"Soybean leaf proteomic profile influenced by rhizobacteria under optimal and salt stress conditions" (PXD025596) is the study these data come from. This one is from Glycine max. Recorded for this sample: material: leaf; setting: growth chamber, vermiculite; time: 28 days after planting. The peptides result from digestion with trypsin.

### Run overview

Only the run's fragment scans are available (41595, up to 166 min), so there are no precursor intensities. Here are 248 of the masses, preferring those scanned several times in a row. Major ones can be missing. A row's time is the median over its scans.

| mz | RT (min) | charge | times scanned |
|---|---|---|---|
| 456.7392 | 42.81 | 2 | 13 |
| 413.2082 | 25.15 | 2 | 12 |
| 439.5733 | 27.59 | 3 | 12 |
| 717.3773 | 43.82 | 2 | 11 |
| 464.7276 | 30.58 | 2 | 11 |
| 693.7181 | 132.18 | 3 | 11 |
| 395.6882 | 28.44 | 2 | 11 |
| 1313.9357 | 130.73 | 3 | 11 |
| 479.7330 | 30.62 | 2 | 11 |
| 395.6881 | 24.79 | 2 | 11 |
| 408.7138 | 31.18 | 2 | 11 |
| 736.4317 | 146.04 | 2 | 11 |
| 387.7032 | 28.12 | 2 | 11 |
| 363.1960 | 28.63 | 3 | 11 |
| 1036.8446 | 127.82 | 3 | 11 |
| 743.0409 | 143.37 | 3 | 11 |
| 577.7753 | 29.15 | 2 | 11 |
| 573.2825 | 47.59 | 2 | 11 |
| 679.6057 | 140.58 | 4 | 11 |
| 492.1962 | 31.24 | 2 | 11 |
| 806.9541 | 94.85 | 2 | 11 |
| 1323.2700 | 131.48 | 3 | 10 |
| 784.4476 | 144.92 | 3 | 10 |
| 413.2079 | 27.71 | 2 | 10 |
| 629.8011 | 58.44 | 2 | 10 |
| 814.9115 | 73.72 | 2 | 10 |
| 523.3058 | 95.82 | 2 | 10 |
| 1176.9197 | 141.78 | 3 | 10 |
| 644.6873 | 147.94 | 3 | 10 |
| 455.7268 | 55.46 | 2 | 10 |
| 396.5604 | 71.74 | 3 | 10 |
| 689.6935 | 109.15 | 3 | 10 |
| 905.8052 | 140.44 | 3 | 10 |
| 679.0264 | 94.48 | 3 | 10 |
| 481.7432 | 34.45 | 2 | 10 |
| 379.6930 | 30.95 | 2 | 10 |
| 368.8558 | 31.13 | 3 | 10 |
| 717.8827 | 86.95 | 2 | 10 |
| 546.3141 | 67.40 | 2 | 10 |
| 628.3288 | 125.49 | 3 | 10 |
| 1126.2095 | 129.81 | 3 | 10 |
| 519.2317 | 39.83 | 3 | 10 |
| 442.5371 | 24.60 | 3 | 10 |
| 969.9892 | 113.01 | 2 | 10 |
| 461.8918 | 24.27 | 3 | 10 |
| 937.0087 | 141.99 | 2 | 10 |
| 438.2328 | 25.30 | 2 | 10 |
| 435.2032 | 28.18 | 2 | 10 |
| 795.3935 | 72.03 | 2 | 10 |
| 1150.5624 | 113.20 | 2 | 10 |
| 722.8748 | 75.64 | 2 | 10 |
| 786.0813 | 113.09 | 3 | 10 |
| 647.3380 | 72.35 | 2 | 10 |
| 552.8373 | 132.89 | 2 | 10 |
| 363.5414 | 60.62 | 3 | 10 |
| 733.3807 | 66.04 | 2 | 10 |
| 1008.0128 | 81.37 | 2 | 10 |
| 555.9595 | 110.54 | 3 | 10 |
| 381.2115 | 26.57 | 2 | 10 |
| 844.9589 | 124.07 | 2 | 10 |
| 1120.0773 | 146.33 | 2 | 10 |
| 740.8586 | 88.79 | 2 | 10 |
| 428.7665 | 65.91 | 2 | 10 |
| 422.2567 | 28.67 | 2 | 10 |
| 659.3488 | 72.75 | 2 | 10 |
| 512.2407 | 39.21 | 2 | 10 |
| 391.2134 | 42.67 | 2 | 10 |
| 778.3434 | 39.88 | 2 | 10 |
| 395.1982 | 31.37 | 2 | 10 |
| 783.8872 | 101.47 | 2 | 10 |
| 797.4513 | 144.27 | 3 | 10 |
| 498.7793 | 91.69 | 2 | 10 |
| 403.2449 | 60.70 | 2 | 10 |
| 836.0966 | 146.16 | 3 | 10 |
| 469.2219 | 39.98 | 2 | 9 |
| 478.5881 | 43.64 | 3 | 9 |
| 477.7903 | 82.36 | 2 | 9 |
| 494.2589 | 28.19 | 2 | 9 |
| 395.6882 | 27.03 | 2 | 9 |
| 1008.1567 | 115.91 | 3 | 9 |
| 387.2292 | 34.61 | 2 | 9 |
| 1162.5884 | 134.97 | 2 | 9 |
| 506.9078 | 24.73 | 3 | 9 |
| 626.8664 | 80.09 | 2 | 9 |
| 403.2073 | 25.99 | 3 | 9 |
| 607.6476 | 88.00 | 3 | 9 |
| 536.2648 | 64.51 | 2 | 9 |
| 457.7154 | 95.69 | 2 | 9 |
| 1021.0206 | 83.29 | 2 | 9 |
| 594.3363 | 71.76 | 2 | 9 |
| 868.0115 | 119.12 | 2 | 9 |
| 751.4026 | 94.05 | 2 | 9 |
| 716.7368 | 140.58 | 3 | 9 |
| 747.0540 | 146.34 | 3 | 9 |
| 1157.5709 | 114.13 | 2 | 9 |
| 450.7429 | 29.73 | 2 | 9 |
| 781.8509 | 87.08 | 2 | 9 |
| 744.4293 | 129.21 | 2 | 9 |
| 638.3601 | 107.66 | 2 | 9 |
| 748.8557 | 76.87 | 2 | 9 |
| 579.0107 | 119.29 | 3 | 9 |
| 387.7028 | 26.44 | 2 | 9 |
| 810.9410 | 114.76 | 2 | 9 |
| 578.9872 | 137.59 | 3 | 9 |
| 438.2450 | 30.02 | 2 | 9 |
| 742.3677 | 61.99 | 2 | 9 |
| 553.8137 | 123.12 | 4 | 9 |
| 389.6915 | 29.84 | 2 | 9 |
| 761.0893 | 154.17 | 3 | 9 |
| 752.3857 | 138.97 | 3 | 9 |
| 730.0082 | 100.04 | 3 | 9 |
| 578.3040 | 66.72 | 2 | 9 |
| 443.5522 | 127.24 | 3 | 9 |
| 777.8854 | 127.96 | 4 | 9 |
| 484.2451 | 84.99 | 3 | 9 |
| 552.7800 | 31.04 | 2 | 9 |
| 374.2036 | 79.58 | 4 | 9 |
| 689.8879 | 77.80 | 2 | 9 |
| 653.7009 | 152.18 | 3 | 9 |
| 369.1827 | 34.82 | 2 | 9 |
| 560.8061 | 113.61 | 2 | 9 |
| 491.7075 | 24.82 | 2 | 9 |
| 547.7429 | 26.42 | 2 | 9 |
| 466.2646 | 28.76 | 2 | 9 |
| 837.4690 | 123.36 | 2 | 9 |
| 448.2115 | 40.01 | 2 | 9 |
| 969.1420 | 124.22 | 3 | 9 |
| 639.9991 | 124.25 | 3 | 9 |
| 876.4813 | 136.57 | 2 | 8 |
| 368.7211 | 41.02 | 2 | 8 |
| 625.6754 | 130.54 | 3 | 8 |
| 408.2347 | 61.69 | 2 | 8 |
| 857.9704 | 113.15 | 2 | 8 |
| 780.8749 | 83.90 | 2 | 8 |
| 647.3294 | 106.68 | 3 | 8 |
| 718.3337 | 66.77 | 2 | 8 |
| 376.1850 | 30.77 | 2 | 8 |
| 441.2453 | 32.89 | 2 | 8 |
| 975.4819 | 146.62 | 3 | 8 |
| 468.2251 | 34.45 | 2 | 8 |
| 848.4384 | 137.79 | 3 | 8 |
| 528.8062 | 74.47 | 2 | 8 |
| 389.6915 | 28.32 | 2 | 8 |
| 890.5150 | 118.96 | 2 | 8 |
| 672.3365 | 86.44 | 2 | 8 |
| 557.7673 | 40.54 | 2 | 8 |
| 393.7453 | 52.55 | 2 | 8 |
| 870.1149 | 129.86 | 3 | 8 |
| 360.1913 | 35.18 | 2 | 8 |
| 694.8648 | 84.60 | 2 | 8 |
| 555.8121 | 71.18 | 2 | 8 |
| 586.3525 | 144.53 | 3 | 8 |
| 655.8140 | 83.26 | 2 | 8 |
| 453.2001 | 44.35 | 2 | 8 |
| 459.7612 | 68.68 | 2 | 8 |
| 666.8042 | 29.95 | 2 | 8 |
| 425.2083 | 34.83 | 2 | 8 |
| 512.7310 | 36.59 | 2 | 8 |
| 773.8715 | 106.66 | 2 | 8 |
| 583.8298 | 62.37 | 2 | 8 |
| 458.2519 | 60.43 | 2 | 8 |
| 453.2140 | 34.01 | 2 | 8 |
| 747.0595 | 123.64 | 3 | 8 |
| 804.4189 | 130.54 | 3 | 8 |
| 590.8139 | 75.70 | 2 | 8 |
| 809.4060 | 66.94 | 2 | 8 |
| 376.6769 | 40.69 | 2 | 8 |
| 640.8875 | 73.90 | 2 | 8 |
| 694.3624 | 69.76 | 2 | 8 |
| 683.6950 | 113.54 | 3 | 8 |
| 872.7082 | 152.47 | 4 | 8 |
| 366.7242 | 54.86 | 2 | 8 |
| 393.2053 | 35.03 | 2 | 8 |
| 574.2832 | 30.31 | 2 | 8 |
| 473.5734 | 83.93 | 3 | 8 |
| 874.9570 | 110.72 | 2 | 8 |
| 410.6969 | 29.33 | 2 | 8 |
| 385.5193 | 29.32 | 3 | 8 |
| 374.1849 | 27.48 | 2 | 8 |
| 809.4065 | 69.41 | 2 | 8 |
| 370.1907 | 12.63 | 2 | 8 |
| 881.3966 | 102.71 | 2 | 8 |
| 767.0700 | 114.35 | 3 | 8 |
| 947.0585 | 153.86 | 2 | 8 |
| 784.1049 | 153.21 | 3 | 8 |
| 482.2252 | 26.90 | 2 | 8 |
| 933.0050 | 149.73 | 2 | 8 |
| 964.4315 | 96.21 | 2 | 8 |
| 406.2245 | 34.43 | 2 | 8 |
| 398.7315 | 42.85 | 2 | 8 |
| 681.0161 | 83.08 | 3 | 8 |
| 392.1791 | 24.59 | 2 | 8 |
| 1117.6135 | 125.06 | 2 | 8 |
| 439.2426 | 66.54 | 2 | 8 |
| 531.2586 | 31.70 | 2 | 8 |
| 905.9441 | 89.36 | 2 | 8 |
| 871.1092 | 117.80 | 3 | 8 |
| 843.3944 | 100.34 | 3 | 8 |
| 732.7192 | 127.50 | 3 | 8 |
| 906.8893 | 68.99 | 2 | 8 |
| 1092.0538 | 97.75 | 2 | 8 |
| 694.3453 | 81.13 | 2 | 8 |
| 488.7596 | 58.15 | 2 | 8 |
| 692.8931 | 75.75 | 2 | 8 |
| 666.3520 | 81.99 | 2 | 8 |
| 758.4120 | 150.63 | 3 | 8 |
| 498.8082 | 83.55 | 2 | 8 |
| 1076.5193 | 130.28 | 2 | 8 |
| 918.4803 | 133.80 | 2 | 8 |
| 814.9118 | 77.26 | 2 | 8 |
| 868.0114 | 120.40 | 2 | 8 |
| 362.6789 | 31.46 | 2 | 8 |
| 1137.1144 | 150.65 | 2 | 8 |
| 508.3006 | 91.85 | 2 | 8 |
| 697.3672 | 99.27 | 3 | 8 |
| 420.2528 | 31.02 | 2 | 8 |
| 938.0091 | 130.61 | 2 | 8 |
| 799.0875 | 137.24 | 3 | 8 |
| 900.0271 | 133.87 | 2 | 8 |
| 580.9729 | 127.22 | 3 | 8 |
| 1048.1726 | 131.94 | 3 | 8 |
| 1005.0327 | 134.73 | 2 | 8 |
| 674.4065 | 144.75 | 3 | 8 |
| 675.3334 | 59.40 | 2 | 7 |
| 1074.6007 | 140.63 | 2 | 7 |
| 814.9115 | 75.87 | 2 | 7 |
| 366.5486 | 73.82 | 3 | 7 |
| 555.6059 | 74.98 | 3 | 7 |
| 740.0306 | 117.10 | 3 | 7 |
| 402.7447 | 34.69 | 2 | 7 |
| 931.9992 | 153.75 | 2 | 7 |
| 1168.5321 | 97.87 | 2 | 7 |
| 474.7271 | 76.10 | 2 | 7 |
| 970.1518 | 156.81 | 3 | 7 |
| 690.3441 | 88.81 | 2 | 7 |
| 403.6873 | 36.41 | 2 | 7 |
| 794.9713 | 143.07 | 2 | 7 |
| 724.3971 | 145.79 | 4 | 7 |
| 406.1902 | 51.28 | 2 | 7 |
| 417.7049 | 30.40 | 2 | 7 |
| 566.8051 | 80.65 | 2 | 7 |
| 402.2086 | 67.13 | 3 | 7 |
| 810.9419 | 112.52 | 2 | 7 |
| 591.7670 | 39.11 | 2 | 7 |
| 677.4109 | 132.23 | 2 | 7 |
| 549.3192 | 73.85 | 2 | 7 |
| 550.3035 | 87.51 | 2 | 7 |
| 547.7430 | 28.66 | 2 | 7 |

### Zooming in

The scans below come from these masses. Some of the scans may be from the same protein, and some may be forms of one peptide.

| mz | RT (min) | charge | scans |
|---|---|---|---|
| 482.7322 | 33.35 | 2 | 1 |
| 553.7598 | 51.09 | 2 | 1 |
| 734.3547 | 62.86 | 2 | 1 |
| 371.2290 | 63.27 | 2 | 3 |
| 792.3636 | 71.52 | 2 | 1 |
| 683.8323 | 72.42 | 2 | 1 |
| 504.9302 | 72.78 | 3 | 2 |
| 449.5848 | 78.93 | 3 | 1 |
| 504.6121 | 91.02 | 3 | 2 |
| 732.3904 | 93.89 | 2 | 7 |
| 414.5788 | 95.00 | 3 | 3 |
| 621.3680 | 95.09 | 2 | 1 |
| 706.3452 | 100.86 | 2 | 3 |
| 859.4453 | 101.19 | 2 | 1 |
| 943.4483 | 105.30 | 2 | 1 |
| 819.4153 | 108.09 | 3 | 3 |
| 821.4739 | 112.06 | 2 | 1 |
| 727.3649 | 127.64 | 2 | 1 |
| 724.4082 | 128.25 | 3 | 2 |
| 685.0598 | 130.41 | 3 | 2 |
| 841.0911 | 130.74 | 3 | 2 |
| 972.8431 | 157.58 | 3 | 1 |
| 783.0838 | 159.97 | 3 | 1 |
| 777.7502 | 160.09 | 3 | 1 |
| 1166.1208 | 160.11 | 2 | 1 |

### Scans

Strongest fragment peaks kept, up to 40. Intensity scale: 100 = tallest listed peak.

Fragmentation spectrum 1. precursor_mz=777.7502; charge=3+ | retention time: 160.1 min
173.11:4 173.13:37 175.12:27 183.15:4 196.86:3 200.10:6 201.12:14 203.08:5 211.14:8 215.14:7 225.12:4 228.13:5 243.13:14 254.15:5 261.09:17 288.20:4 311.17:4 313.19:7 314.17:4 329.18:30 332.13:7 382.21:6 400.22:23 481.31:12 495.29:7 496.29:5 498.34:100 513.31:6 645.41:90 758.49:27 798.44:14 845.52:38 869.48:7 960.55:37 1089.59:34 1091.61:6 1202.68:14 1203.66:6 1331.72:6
Plausible peptides:
  SIQALEGVAMELEDSLFPLLR - 99%
Identified fragments: 498.34 y4; 645.41 y5; 845.52 y7; 960.55 y8; 173.13 a2; 1089.59 y9; 329.18 b3; 758.49 y6; 175.12 y1; 400.22 b4; 261.09 int ME; 201.12 b2; 798.44 b8; 243.13 int LE; 1202.68 y10; 481.31 y4-NH3; 211.14 int PL; 215.14 int LE-CO; 869.48 b9; 495.29 b5-H2O; 313.19 int IQA; 332.13 int AME; 200.10 int QA; 1331.72 y11; 382.21 b4-H2O; 513.31 b5; 203.08 int AM; 228.13 int GVA; 225.12 int LE-H2O; 288.20 y2; 311.17 b3-H2O; 183.15 int PL-CO; 314.17 int ALE

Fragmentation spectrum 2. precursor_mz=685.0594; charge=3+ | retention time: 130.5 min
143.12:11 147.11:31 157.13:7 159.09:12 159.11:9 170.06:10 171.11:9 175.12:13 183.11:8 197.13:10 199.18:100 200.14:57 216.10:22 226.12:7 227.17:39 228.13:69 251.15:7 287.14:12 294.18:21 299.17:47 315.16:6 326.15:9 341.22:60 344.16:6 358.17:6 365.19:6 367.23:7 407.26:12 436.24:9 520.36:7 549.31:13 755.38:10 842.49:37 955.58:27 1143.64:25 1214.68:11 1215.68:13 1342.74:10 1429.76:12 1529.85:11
Plausible peptides:
  LINIAVSGAAGMIANHLLFK - 99%
Identified fragments: 199.18 a2; 228.13 int IN; 341.22 b3; 200.14 int IN-CO; 299.17 int NIA; 227.17 b2; 842.49 y7; 147.11 y1; 955.58 y8; 1143.64 y10; 216.10 int SGA; 294.18 y2; 1215.68 y11 iso1; 1429.76 y14; 287.14 int SGAA; 407.26 y3; 1214.68 y11; 143.12 int AV-CO; 1342.74 y13; 171.11 int AV; 251.15 int HL; 315.16 int AVSG

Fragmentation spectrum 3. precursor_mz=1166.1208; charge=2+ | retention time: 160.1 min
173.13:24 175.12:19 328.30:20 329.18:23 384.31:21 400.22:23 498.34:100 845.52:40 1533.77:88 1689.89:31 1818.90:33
The same neutral mass as scan 1, in a different charge state and at about the same time. Shared peaks include scan 1's b3, b4, y1, y4 and y7.
Plausible peptides:
  SIQALEGVAMELEDSLFPLLR - 90%
Identified fragments: 498.34 y4; 1533.77 y13; 845.52 y7; 1818.90 y16; 1689.89 y15; 173.13 a2; 400.22 b4; 329.18 b3; 175.12 y1

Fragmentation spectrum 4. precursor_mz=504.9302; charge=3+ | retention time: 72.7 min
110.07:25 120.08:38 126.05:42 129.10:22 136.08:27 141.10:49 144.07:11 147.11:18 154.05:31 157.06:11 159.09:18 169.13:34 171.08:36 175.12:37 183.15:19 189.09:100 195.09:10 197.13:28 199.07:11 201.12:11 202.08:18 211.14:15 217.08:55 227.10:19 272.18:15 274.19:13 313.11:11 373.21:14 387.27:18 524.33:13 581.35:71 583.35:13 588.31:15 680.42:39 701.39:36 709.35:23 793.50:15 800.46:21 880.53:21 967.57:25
Plausible peptides:
  SESNQSSLVGHLVR - 99%
Identified fragments: 189.09 a2; 581.35 y5; 217.08 b2; 680.42 y6; 175.12 y1; 110.07 imm(H); 967.57 y9; 880.53 y8; 202.08 int SN; 387.27 y3; 793.50 y7; 524.33 y4; 274.19 y2; 199.07 b2-H2O; 201.12 int SL; 195.09 int GH

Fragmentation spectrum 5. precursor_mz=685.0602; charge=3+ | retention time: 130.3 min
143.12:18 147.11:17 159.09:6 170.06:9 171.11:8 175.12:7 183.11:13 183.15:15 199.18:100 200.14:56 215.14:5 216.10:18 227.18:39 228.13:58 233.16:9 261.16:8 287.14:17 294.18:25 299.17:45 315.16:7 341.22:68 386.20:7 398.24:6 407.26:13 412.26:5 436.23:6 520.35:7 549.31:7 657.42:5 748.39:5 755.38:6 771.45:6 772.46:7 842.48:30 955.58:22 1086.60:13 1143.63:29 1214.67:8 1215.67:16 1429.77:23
Same precursor as scan 2 and at about the same time. The peaks in common include scan 2's y1, y2, y3, y7, y8, y10, y11 and y14.
Plausible peptides:
  LINIAVSGAAGMIANHLLFK - 99%
Identified fragments: 199.18 a2; 341.22 b3; 228.13 int IN; 200.14 int IN-CO; 299.17 int NIA; 227.18 b2; 842.48 y7; 1143.63 y10; 294.18 y2; 1429.77 y14; 955.58 y8; 143.12 int AV-CO; 216.10 int SGA; 147.11 y1; 287.14 int SGAA; 407.26 y3; 1086.60 y9; 233.16 int LF-CO; 171.11 int AV; 1214.67 y11; 261.16 int LF; 520.35 y4; 315.16 int AVSG; 398.24 int NIAV; 771.45 y6; 412.26 int INIA; 657.42 y5

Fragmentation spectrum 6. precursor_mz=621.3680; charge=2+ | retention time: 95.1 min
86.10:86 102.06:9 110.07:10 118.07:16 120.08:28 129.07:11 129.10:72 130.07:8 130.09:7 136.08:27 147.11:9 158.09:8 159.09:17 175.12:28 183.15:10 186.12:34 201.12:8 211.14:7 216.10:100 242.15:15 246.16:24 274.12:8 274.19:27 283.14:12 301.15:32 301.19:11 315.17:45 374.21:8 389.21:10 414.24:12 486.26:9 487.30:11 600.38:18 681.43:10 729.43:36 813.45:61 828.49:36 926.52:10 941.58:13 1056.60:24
Plausible peptides:
  GKDIVELIAAGR - 90%
Identified fragments: 86.10 imm(L/I); 828.49 y8; 729.43 y7; 186.12 b2; 301.15 b3; 175.12 y1; 1056.60 y10; 600.38 y6; 941.58 y9; 283.14 b3-H2O; 414.24 b4; 487.30 y5; 102.06 imm(E); 374.21 y4; 158.09 y1-NH3

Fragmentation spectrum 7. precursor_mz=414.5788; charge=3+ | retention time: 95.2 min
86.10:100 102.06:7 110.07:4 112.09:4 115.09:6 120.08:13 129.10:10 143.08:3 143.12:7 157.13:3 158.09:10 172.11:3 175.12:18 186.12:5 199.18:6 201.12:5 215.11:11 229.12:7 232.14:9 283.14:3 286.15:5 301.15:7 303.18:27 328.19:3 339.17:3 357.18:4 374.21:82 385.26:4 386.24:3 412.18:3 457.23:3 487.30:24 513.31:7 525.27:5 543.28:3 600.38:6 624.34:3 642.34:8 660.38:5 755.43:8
Same neutral mass as scan 6, in a different charge state and at about the same time. The peaks in common include that scan's b2, b3, y1, y4, y5 and y6.
Plausible peptides:
  GKDIVELIAAGR - 99%
Identified fragments: 86.10 imm(L/I); 374.21 y4; 303.18 y3; 487.30 y5; 175.12 y1; 215.11 y2-NH3; 158.09 y1-NH3; 232.14 y2; 642.34 b6; 755.43 b7; 229.12 int DI; 102.06 imm(E); 301.15 b3; 513.31 b5; 115.09 int AA-CO; 600.38 y6; 286.15 y3-NH3; 201.12 int DI-CO; 186.12 b2; 357.18 y4-NH3; 112.09 imm(R-NH3); 283.14 b3-H2O; 143.08 int AA; 328.19 int DIV; 457.23 int DIVE

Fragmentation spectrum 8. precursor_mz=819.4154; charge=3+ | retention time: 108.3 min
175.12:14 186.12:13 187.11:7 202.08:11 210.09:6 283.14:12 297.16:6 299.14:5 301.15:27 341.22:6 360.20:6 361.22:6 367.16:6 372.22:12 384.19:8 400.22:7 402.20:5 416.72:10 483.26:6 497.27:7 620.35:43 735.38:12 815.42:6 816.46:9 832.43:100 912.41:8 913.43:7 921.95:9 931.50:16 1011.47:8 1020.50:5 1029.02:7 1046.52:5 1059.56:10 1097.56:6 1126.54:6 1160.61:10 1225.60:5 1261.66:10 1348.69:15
Plausible peptides:
  VSNVTIWGNHSTTQVPDFLNAR - 99%
Identified fragments: 832.43 y7; 620.35 y5; 301.15 b3; 931.50 y8; 1348.69 y12; 175.12 y1; 283.14 b3-H2O; 735.38 y6; 372.22 a4; 202.08 int SN; 416.72 y7++; 1160.61 y10; 1059.56 y9; 1261.66 y11; 921.95 y16++; 1029.02 y18++; 913.43 y16-NH3++; 187.11 b2; 400.22 b4; 360.20 y3; 483.26 b5-H2O; 402.20 int SNVT; 1020.50 y18-NH3++

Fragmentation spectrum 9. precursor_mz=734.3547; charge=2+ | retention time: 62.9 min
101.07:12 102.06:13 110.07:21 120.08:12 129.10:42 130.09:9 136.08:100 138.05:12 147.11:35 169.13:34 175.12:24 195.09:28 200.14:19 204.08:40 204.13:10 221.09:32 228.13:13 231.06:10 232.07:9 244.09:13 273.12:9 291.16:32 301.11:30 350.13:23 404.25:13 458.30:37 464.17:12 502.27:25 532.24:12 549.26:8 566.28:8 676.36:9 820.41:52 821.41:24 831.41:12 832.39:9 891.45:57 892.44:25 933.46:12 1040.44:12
Plausible peptides:
  YGENLAGSTGNLSGK - 99%
Identified fragments: 136.08 imm(Y); 891.45 y10; 820.41 y9; 129.10 y1-H2O; 147.11 y1; 291.16 y3; 221.09 b2; 301.11 int GEN; 350.13 b3; 200.14 int NL-CO; 244.09 int EN; 102.06 imm(E); 228.13 int NL; 404.25 y4; 464.17 b4; 204.13 y2; 676.36 y7; 273.12 int TGN; 130.09 y1-NH3

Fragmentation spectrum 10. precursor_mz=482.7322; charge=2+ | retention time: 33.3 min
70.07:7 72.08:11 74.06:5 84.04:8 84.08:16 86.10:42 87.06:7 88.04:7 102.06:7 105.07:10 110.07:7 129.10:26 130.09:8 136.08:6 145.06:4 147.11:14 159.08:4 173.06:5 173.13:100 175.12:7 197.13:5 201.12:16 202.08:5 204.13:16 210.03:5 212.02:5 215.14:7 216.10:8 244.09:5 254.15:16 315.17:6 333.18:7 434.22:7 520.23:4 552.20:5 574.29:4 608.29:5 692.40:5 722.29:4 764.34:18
Plausible peptides:
  SLSNETEGK - 99%
Identified fragments: 173.13 a2; 86.10 imm(L/I); 129.10 y1-H2O; 764.34 y7; 201.12 b2; 204.13 y2; 84.08 imm(K-NH3); 147.11 y1; 130.09 y1-NH3; 216.10 int NE-CO; 84.04 imm(E-H2O); 87.06 imm(N); 434.22 y4; 102.06 imm(E); 333.18 y3; 315.17 y3-H2O; 74.06 imm(T); 244.09 int NE; 202.08 int SN

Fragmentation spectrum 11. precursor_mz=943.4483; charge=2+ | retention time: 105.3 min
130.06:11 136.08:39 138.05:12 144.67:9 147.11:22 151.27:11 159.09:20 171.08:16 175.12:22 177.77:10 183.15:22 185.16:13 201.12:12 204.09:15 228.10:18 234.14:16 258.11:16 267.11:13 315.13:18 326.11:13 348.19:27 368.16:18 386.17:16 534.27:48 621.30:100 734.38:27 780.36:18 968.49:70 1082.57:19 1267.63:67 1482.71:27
Plausible peptides:
  STGSASQGEISFLSWNSK - 99%
Identified fragments: 621.30 y5; 968.49 y8; 1267.63 y11; 534.27 y4; 348.19 y3; 734.38 y6; 1482.71 y13; 147.11 y1; 159.09 imm(W); 315.13 b4-H2O; 228.10 b3-H2O; 234.14 y2; 386.17 b5-H2O; 171.08 b2-H2O; 201.12 int IS

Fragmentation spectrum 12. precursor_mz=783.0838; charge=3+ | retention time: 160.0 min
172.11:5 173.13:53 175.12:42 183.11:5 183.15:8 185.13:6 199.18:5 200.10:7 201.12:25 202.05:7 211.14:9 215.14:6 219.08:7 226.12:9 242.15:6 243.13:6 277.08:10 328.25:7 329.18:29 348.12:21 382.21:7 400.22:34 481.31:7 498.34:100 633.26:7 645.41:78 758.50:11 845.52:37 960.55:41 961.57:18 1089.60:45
Relative to scan 1, this peptide measures about 16.00 Da heavier. The peaks in common include scan 1's b4, y1, y4, y5, y6, y7, y8 and y9.
Plausible peptides:
  SIQALEGVAM(+15.99)ELEDSLFPLLR - 90%
Identified fragments: 498.34 y4; 645.41 y5; 173.13 a2; 1089.60 y9; 175.12 y1; 960.55 y8; 845.52 y7; 400.22 b4; 329.18 b3; 201.12 b2; 348.12 int AM(+15.99)E; 758.50 y6; 277.08 int M(+15.99)E; 211.14 int PL; 183.15 int PL-CO; 200.10 int QA; 382.21 b4-H2O; 481.31 y4-NH3; 219.08 int AM(+15.99); 185.13 int AL; 215.14 int LE-CO; 242.15 int IQ; 243.13 int LE; 183.11 b2-H2O; 172.11 int QA-CO

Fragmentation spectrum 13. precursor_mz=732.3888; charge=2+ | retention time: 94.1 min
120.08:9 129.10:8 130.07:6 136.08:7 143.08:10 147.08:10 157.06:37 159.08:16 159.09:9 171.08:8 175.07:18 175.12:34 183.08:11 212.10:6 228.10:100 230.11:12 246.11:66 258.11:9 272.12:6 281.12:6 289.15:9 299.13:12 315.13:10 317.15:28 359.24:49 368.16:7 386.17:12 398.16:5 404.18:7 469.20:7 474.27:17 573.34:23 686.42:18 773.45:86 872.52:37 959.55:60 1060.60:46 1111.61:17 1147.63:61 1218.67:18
Plausible peptides:
  SSAASTSVSIVDAIR - 99%
Identified fragments: 228.10 b3-H2O; 773.45 y7; 246.11 b3; 1147.63 y11; 959.55 y9; 359.24 y3; 1060.60 y10; 157.06 b2-H2O; 872.52 y8; 175.12 y1; 317.15 b4; 573.34 y5; 175.07 b2; 1218.67 y12; 686.42 y6; 474.27 y4; 159.08 int SA; 386.17 b5-H2O; 230.11 int SAA; 299.13 b4-H2O; 143.08 int AA; 147.08 a2; 289.15 a4; 404.18 b5; 212.10 int SAA-H2O

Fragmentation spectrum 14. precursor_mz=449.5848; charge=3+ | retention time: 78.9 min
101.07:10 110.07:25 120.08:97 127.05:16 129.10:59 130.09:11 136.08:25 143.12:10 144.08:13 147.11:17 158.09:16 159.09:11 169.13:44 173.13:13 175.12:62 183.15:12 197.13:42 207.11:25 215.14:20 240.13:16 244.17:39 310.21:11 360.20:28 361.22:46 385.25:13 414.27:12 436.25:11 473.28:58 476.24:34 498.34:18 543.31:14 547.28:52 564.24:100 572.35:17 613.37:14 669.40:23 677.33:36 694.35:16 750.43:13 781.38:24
Plausible peptides:
  QKPVISFADSVR - 99%
Identified fragments: 120.08 b2-H2O++; 175.12 y1; 547.28 y5; 361.22 y3; 677.33 y6-NH3; 476.24 y4; 781.38 y7; 694.35 y6; 240.13 b2-NH3; 158.09 y1-NH3; 436.25 b8++; 310.21 int PVI; 101.07 a1
Another precursor seems to contribute: KVSPWHDIPLR (3+, m/z 449.92): 385.25 y3; 498.34 y4; 613.37 y5; 750.43 y6

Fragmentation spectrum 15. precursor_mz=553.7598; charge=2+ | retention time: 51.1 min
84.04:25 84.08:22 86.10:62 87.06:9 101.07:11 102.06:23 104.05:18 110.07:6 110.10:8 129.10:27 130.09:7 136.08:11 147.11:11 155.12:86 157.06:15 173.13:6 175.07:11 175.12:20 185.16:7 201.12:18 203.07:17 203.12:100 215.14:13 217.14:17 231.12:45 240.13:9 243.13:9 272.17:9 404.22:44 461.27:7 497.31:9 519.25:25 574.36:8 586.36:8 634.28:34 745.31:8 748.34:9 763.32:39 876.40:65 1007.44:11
Plausible peptides:
  VMLEDDGTAR - 99%
Identified fragments: 203.12 a2; 876.40 y8; 86.10 imm(L/I); 231.12 b2; 404.22 y4; 763.32 y7; 634.28 y6; 84.04 imm(E-H2O); 519.25 y5; 102.06 imm(E); 175.12 y1; 104.05 imm(M); 215.14 int LE-CO; 1007.44 y9; 243.13 int LE; 745.31 y7-H2O

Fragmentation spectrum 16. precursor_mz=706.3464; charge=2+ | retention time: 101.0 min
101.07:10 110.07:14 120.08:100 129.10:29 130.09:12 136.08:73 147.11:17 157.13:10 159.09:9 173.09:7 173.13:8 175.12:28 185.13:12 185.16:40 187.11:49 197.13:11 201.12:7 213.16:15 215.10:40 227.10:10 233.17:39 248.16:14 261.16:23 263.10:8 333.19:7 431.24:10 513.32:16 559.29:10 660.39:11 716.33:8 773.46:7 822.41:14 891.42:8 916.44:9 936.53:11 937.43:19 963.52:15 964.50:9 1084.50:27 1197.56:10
Plausible peptides:
  DVIFDDYLQQR - 99%
Identified fragments: 120.08 imm(F); 136.08 imm(Y); 187.11 a2; 185.16 int VI-CO; 215.10 b2; 233.17 int IF-CO; 175.12 y1; 1084.50 y8; 261.16 int IF; 937.43 y7; 213.16 int VI; 822.41 y6; 101.07 imm(Q); 431.24 y3; 263.10 int FD

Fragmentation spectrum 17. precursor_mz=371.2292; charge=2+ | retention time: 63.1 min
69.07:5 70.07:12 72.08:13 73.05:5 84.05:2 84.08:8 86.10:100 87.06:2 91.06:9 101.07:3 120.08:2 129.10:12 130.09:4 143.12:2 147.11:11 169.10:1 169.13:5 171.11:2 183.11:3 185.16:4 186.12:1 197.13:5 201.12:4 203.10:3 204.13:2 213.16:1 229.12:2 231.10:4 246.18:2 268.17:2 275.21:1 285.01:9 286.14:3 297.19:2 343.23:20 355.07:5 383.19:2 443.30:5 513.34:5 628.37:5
Plausible peptides:
  IDGLPVK - 99%
Identified fragments: 86.10 imm(L/I); 343.23 y3; 72.08 imm(V); 70.07 imm(P); 129.10 y1-H2O; 147.11 y1; 84.08 imm(K-NH3); 197.13 int PV; 169.13 int PV-CO; 628.37 y6; 513.34 y5; 130.09 y1-NH3; 201.12 a2; 286.14 b3; 171.11 int GL; 229.12 b2; 246.18 y2; 143.12 int GL-CO; 383.19 int DGLP; 268.17 int GLP

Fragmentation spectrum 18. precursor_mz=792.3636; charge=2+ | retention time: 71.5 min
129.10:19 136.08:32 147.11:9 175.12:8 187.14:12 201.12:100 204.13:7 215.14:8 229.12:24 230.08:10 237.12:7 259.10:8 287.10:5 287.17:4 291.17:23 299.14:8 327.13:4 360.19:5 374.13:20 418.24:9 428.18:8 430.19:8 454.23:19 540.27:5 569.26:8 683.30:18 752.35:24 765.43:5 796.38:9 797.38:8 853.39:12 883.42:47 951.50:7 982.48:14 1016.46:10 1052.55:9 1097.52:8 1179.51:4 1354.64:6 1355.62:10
Plausible peptides:
  DISGNDVSLNDYSGK - 99%
Identified fragments: 201.12 a2; 883.42 y8; 136.08 imm(Y); 229.12 b2; 291.17 y3; 374.13 int SGND; 454.23 y4; 129.10 y1-H2O; 683.30 y6; 982.48 y9; 1355.62 y13; 230.08 int ND; 796.38 y7; 147.11 y1; 569.26 y5; 430.19 int SLND; 259.10 int SGN; 1097.52 y10; 204.13 y2; 287.10 int GND

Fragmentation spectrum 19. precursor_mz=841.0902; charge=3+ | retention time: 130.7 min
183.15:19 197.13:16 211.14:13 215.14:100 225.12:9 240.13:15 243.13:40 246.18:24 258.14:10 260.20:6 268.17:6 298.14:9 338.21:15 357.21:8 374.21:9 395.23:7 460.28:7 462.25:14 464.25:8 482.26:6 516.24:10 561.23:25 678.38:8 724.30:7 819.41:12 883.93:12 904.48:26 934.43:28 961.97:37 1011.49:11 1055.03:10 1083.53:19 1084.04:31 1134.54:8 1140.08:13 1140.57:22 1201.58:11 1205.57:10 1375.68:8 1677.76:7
Plausible peptides:
  EILGSVGVEADEDRIESFLSEVK - 90%
Identified fragments: 215.14 a2; 243.13 b2; 961.97 y17++; 1084.04 y20++ iso1; 246.18 y2; 1140.57 y21++ iso1; 1083.53 y20++; 338.21 b3-H2O; 240.13 int LGS-H2O; 462.25 y4; 1140.08 y21++; 819.41 y14++; 883.93 y15++; 1011.49 y18++; 258.14 int LGS; 1055.03 y19++; 225.12 b2-H2O; 357.21 y3-H2O; 395.23 b4-H2O; 482.26 b5-H2O

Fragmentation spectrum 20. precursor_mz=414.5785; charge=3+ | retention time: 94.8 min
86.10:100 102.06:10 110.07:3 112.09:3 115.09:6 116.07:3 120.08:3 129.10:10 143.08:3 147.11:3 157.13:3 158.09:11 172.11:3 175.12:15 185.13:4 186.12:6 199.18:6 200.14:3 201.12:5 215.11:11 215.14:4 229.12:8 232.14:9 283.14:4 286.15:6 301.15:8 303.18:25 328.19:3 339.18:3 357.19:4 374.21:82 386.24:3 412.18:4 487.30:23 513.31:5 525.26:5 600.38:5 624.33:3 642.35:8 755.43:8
Same precursor as scan 7 and at about the same time. Recurring here: scan 7's b6, b7, y1, y2, y3, y4, y5 and y6.
Plausible peptides:
  GKDIVELIAAGR - 99%
Identified fragments: 86.10 imm(L/I); 374.21 y4; 303.18 y3; 487.30 y5; 175.12 y1; 158.09 y1-NH3; 215.11 y2-NH3; 102.06 imm(E); 232.14 y2; 229.12 int DI; 642.35 b6; 301.15 b3; 755.43 b7; 286.15 y3-NH3; 115.09 int AA-CO; 186.12 b2; 600.38 y6; 513.31 b5; 201.12 int DI-CO; 357.19 y4-NH3; 185.13 int IA; 283.14 b3-H2O; 157.13 int IA-CO; 112.09 imm(R-NH3); 328.19 int DIV; 143.08 int AA; 624.33 b6-H2O

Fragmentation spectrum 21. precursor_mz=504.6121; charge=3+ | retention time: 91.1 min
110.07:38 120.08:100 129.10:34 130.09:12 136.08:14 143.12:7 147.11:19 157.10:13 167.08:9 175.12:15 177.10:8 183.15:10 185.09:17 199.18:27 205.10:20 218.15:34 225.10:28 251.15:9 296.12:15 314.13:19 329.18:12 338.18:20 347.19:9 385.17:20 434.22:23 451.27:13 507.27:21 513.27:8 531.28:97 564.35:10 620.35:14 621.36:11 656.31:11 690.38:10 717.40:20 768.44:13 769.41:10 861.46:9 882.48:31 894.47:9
Plausible peptides:
  LLSHLGFNVPSEAK - 99%
Identified fragments: 120.08 imm(F); 531.28 y5; 110.07 imm(H); 218.15 y2; 129.10 y1-H2O; 882.48 b8; 225.10 int SH; 199.18 a2; 434.22 y4; 205.10 int GF; 338.18 int LSH; 385.17 int PSEA; 314.13 int PSE; 147.11 y1; 185.09 int PS; 296.12 int PSE-H2O; 451.27 b4; 157.10 int PS-CO; 768.44 b7; 130.09 y1-NH3; 329.18 y3-H2O; 621.36 b6; 564.35 b5; 167.08 int PS-H2O; 251.15 int HL; 347.19 y3; 177.10 int GF-CO; 513.27 y5-H2O

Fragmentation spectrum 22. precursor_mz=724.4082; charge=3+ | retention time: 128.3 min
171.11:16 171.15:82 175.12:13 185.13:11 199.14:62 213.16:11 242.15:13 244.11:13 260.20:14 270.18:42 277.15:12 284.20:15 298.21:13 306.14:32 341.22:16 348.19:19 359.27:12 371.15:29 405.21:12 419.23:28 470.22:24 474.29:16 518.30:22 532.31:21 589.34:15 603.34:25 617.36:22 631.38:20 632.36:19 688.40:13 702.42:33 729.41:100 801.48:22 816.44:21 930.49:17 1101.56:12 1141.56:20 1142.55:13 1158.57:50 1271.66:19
Plausible peptides:
  VVAAYLLAVLGGNNSPSADVIK - 99%
Identified fragments: 729.41 y7; 171.15 a2; 199.14 b2; 1158.57 y12; 270.18 b3; 306.14 int AAY; 371.15 int PSAD; 419.23 int AAYL; 470.22 int PSADV; 617.36 b6; 801.48 b8; 816.44 y8; 1271.66 y13; 348.19 int AYL; 632.36 y6; 930.49 y9; 171.11 int VA; 474.29 y4; 341.22 b4; 284.20 int LAV; 260.20 y2; 298.21 int LLA; 242.15 int VAA; 405.21 int VAAY; 277.15 int YL; 359.27 y3; 1101.56 y11; 185.13 int LA; 213.16 int VL

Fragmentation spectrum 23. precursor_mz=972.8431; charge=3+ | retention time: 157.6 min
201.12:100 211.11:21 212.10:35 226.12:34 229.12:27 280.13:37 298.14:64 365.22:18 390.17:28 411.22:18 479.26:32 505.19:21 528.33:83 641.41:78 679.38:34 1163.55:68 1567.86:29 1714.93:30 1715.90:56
Plausible peptides:
  EVSIGIDPYEVFQDAEWALLIGAKPR - 60%
Identified fragments: 201.12 a2; 528.33 y5; 641.41 y6; 298.14 b3-H2O; 1714.93 y15; 1567.86 y14; 390.17 int PYE; 229.12 b2; 211.11 b2-H2O; 505.19 int DPYE; 411.22 b4-H2O

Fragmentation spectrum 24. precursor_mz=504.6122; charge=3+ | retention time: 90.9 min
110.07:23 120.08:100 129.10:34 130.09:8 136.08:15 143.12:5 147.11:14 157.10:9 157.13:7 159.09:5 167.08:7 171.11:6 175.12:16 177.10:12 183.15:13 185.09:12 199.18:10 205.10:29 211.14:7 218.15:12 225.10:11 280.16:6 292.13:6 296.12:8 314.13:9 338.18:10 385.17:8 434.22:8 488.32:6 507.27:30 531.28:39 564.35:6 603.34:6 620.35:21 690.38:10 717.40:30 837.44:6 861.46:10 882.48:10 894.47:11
The same precursor as scan 21 and at about the same time. The peaks in common include scan 21's b5, b8, y1, y2, y4 and y5.
Plausible peptides:
  LLSHLGFNVPSEAK - 90%
Identified fragments: 120.08 imm(F); 531.28 y5; 129.10 y1-H2O; 110.07 imm(H); 147.11 y1; 218.15 y2; 338.18 int LSH; 199.18 a2; 882.48 b8; 314.13 int PSE; 385.17 int PSEA; 434.22 y4; 296.12 int PSE-H2O; 130.09 y1-NH3; 564.35 b5

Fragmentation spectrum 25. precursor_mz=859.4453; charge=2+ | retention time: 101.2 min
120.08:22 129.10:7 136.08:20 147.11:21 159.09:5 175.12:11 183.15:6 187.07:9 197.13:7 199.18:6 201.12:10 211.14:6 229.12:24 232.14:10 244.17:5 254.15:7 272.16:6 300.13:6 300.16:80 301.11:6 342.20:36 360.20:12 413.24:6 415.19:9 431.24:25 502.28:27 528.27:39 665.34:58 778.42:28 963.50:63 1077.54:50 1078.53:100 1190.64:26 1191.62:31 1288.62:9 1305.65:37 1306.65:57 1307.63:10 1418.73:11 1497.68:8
Plausible peptides:
  ADLLDINGQIYAAQGR - 99%
Identified fragments: 300.16 b3; 963.50 y9; 665.34 y6; 1306.65 y12 iso1; 1077.54 y10; 528.27 b5; 1305.65 y12; 342.20 int DLL; 778.42 y7; 502.28 y5; 1190.64 y11; 431.24 y4; 229.12 int DL; 136.08 imm(Y); 360.20 y3; 175.12 y1; 1418.73 y13; 232.14 y2; 201.12 int DL-CO; 1288.62 y12-NH3; 187.07 b2; 413.24 b4; 300.13 int NGQ; 272.16 a3

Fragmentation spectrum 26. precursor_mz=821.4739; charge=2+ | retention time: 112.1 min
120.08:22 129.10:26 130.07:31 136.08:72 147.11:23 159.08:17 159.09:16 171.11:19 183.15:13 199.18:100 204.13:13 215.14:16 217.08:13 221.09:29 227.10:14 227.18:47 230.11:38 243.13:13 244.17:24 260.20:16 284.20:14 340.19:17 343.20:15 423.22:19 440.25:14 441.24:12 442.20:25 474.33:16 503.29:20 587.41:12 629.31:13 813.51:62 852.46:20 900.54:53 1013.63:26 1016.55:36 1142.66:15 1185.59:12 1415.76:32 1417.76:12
Plausible peptides:
  LLGSEELSPELTILK - 90%
Identified fragments: 199.18 a2; 813.51 y7; 900.54 y8; 227.18 b2; 1415.76 y13; 1013.63 y9; 129.10 y1-H2O; 147.11 y1; 171.11 int LG; 340.19 int PEL; 474.33 y4; 260.20 y2; 215.14 int LT; 1142.66 y10; 284.20 b3; 227.10 int PE; 629.31 b6; 243.13 int EL; 217.08 int SE; 587.41 y5

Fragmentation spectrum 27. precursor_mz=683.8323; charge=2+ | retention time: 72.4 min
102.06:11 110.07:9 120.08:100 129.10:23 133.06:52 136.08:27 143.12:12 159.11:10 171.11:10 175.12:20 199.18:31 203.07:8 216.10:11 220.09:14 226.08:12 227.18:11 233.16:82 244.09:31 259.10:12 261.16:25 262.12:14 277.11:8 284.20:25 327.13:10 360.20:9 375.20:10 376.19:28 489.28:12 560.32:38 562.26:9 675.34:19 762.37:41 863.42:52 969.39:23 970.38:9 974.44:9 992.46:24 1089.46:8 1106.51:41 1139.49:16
Plausible peptides:
  LFNETSDALGGSR - 99%
Identified fragments: 120.08 imm(F); 233.16 a2; 863.42 y9; 762.37 y8; 1106.51 y11; 560.32 y6; 244.09 int NE; 376.19 y4; 261.16 b2; 992.46 y10; 175.12 y1; 675.34 y7; 262.12 int FN; 143.12 int LG-CO; 226.08 int NE-H2O; 489.28 y5; 216.10 int NE-CO; 102.06 imm(E); 375.20 b3; 171.11 int LG; 974.44 b9-NH3; 203.07 int SD

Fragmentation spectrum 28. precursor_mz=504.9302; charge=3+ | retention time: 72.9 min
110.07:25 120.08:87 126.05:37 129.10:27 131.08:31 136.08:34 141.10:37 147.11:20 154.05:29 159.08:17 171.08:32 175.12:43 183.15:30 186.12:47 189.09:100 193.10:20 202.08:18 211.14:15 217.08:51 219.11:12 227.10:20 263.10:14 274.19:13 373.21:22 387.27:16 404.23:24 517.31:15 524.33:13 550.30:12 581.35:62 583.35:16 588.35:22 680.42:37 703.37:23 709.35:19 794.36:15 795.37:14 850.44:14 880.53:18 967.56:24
Same precursor as scan 4 and at about the same time. Recurring here: scan 4's y1, y2, y3, y4, y5, y6, y8 and y9.
Plausible peptides:
  SESNQSSLVGHLVR - 99%
Identified fragments: 189.09 a2; 581.35 y5; 217.08 b2; 175.12 y1; 680.42 y6; 110.07 imm(H); 967.56 y9; 880.53 y8; 387.27 y3; 274.19 y2; 524.33 y4
Another precursor seems to contribute: SAFDALAASR (2+, m/z 504.76): 159.08 b2; 404.23 y4; 517.31 y5; 588.35 y6; 703.37 y7; 850.44 y8

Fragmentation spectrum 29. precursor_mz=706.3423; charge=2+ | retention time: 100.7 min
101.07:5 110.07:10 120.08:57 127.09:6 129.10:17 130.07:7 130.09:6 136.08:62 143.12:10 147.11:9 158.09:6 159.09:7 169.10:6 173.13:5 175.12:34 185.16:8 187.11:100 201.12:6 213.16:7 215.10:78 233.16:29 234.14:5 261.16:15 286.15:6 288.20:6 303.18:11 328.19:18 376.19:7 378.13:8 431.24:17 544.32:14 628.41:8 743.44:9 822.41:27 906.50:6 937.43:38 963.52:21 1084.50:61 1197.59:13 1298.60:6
The same precursor as scan 16 and at about the same time. Shared peaks include scan 16's b2, y1, y3, y6, y7 and y8.
Plausible peptides:
  DVIFDDYLQQR - 90%
Identified fragments: 187.11 a2; 215.10 b2; 136.08 imm(Y); 1084.50 y8; 120.08 imm(F); 937.43 y7; 175.12 y1; 233.16 int IF-CO; 822.41 y6; 328.19 b3; 431.24 y3; 261.16 int IF; 544.32 y4; 1197.59 y9; 303.18 y2; 185.16 int VI-CO; 378.13 int FDD; 213.16 int VI; 376.19 int IFD; 286.15 y2-NH3; 158.09 y1-NH3; 101.07 imm(Q)

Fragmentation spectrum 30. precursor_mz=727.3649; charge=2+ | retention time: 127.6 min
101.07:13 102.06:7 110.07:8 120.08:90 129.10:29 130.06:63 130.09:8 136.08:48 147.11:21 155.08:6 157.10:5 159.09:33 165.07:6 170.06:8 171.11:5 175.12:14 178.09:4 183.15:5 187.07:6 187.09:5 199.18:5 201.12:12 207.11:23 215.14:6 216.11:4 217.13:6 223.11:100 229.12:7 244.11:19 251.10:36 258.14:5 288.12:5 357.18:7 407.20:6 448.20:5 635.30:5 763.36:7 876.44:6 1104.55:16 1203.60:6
Plausible peptides:
  SYVDLLQDLMEK - 99%
Identified fragments: 223.11 a2; 136.08 imm(Y); 251.10 b2; 129.10 y1-H2O; 147.11 y1; 1104.55 y9; 101.07 imm(Q); 130.09 y1-NH3; 102.06 imm(E); 357.18 int LQD; 763.36 y6; 876.44 y7; 407.20 y3; 1203.60 y10; 258.14 y2-H2O; 635.30 y5

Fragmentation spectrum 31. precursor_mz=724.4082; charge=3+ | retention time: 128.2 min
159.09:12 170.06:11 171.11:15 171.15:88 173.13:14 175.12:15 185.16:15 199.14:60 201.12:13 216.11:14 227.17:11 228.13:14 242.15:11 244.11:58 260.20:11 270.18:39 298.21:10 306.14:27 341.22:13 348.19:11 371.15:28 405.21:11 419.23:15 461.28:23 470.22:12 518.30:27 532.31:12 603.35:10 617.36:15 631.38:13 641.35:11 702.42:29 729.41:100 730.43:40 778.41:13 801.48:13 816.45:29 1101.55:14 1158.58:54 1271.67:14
The same precursor as scan 22 and at about the same time. Recurring here: scan 22's b6, b8, y2, y7, y8, y11, y12 and y13.
Plausible peptides:
  VVAAYLLAVLGGNNSPSADVIK - 99%
Identified fragments: 729.41 y7; 171.15 a2; 199.14 b2; 1158.58 y12; 270.18 b3; 816.45 y8; 371.15 int PSAD; 306.14 int AAY; 171.11 int VA; 617.36 b6; 419.23 int AAYL; 1101.55 y11; 228.13 int LGG; 1271.67 y13; 801.48 b8; 341.22 b4; 470.22 int PSADV; 405.21 int VAAY; 348.19 int AYL; 227.17 int LL; 260.20 y2; 242.15 int VAA; 298.21 int LLA

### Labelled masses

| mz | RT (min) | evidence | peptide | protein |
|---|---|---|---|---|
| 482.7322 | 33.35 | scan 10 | SLSNETEGK | Sec16 Sec23-binding domain-containing protein (A0A368UK08) |
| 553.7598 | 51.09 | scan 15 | VMLEDDGTAR | Sec16 Sec23-binding domain-containing protein (A0A368UK08) |
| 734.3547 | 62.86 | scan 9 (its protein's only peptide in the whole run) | YGENLAGSTGNLSGK | PR1-7 (rests on one peptide) |
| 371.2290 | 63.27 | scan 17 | IDGLPVK | Malate dehydrogenase [NADP], chloroplastic (A0A0R0HW29) |
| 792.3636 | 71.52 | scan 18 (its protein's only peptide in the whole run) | DISGNDVSLNDYSGK | Glutathione peroxidase (I1K5J0) (or a close relative) (rests on one peptide) |
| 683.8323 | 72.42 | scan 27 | LFNETSDALGGSR | Sec16 Sec23-binding domain-containing protein (A0A368UK08) |
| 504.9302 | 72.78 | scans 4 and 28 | SESNQSSLVGHLVR | Sec16 Sec23-binding domain-containing protein (A0A368UK08) |
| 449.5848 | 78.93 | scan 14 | QKPVISFADSVR | Sec16 Sec23-binding domain-containing protein (A0A368UK08) |
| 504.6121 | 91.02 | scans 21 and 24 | LLSHLGFNVPSEAK | Sec16 Sec23-binding domain-containing protein (A0A368UK08) |
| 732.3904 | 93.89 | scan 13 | SSAASTSVSIVDAIR | Malate dehydrogenase [NADP], chloroplastic (A0A0R0HW29) |
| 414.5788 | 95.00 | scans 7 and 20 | GKDIVELIAAGR | Uncharacterized protein (C6SWA9) |
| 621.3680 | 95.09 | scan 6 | GKDIVELIAAGR | Uncharacterized protein (C6SWA9) |
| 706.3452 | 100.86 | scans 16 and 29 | DVIFDDYLQQR | Malate dehydrogenase [NADP], chloroplastic (A0A0R0HW29) |
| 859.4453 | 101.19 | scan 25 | ADLLDINGQIYAAQGR | Malate dehydrogenase [NADP], chloroplastic (A0A0R0HW29) |
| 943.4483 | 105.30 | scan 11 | STGSASQGEISFLSWNSK | a variant or close relative of Sec16 Sec23-binding domain-containing protein (A0A368UK08) |
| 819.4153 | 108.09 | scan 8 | VSNVTIWGNHSTTQVPDFLNAR | Malate dehydrogenase [NADP], chloroplastic (A0A0R0HW29) |
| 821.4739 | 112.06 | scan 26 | LLGSEELSPELTILK | Sec16 Sec23-binding domain-containing protein (A0A368UK08) |
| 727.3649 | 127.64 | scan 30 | SYVDLLQDLMEK | Sec16 Sec23-binding domain-containing protein (A0A368UK08) |
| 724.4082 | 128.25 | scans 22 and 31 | VVAAYLLAVLGGNNSPSADVIK | Uncharacterized protein (C6SWA9) |
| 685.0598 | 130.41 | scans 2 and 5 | LINIAVSGAAGMIANHLLFK | Malate dehydrogenase [NADP], chloroplastic (A0A0R0HW29) |
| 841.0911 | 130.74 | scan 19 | EILGSVGVEADEDRIESFLSEVK | Uncharacterized protein (C6SWA9) |
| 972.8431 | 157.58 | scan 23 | EVSIGIDPYEVFQDAEWALLIGAKPR (uncertain) | Malate dehydrogenase [NADP], chloroplastic (A0A0R0HW29), if the peptide is right |
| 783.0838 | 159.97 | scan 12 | SIQALEGVAM(+15.99)ELEDSLFPLLR | Malate dehydrogenase [NADP], chloroplastic (A0A0R0HW29) |
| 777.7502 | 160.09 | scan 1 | SIQALEGVAMELEDSLFPLLR | Malate dehydrogenase [NADP], chloroplastic (A0A0R0HW29) |
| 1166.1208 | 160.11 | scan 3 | SIQALEGVAMELEDSLFPLLR | Malate dehydrogenase [NADP], chloroplastic (A0A0R0HW29) |

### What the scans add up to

- Scans 1, 2, 3, 5, 8, 12, 13, 16, 17, 25 and 29: 7 peptides of Malate dehydrogenase [NADP], chloroplastic (LOC100782567, A0A0R0HW29). These scans cover residues 93-112, 135-155, 188-203, 267-295, 326-340 and 388-398 of its 436 residues. Scan 23 may belong here too.
- Scans 4, 10, 11, 14, 15, 21, 24, 26, 27, 28 and 30: 9 peptides of Sec16 Sec23-binding domain-containing protein (GLYMA_12G010300, A0A368UK08) or of its close relatives.
- Scans 6, 7, 19, 20, 22 and 31: 3 peptides of Uncharacterized protein (LOC100499761, C6SWA9). These scans cover residues 3-59 of its 114 residues.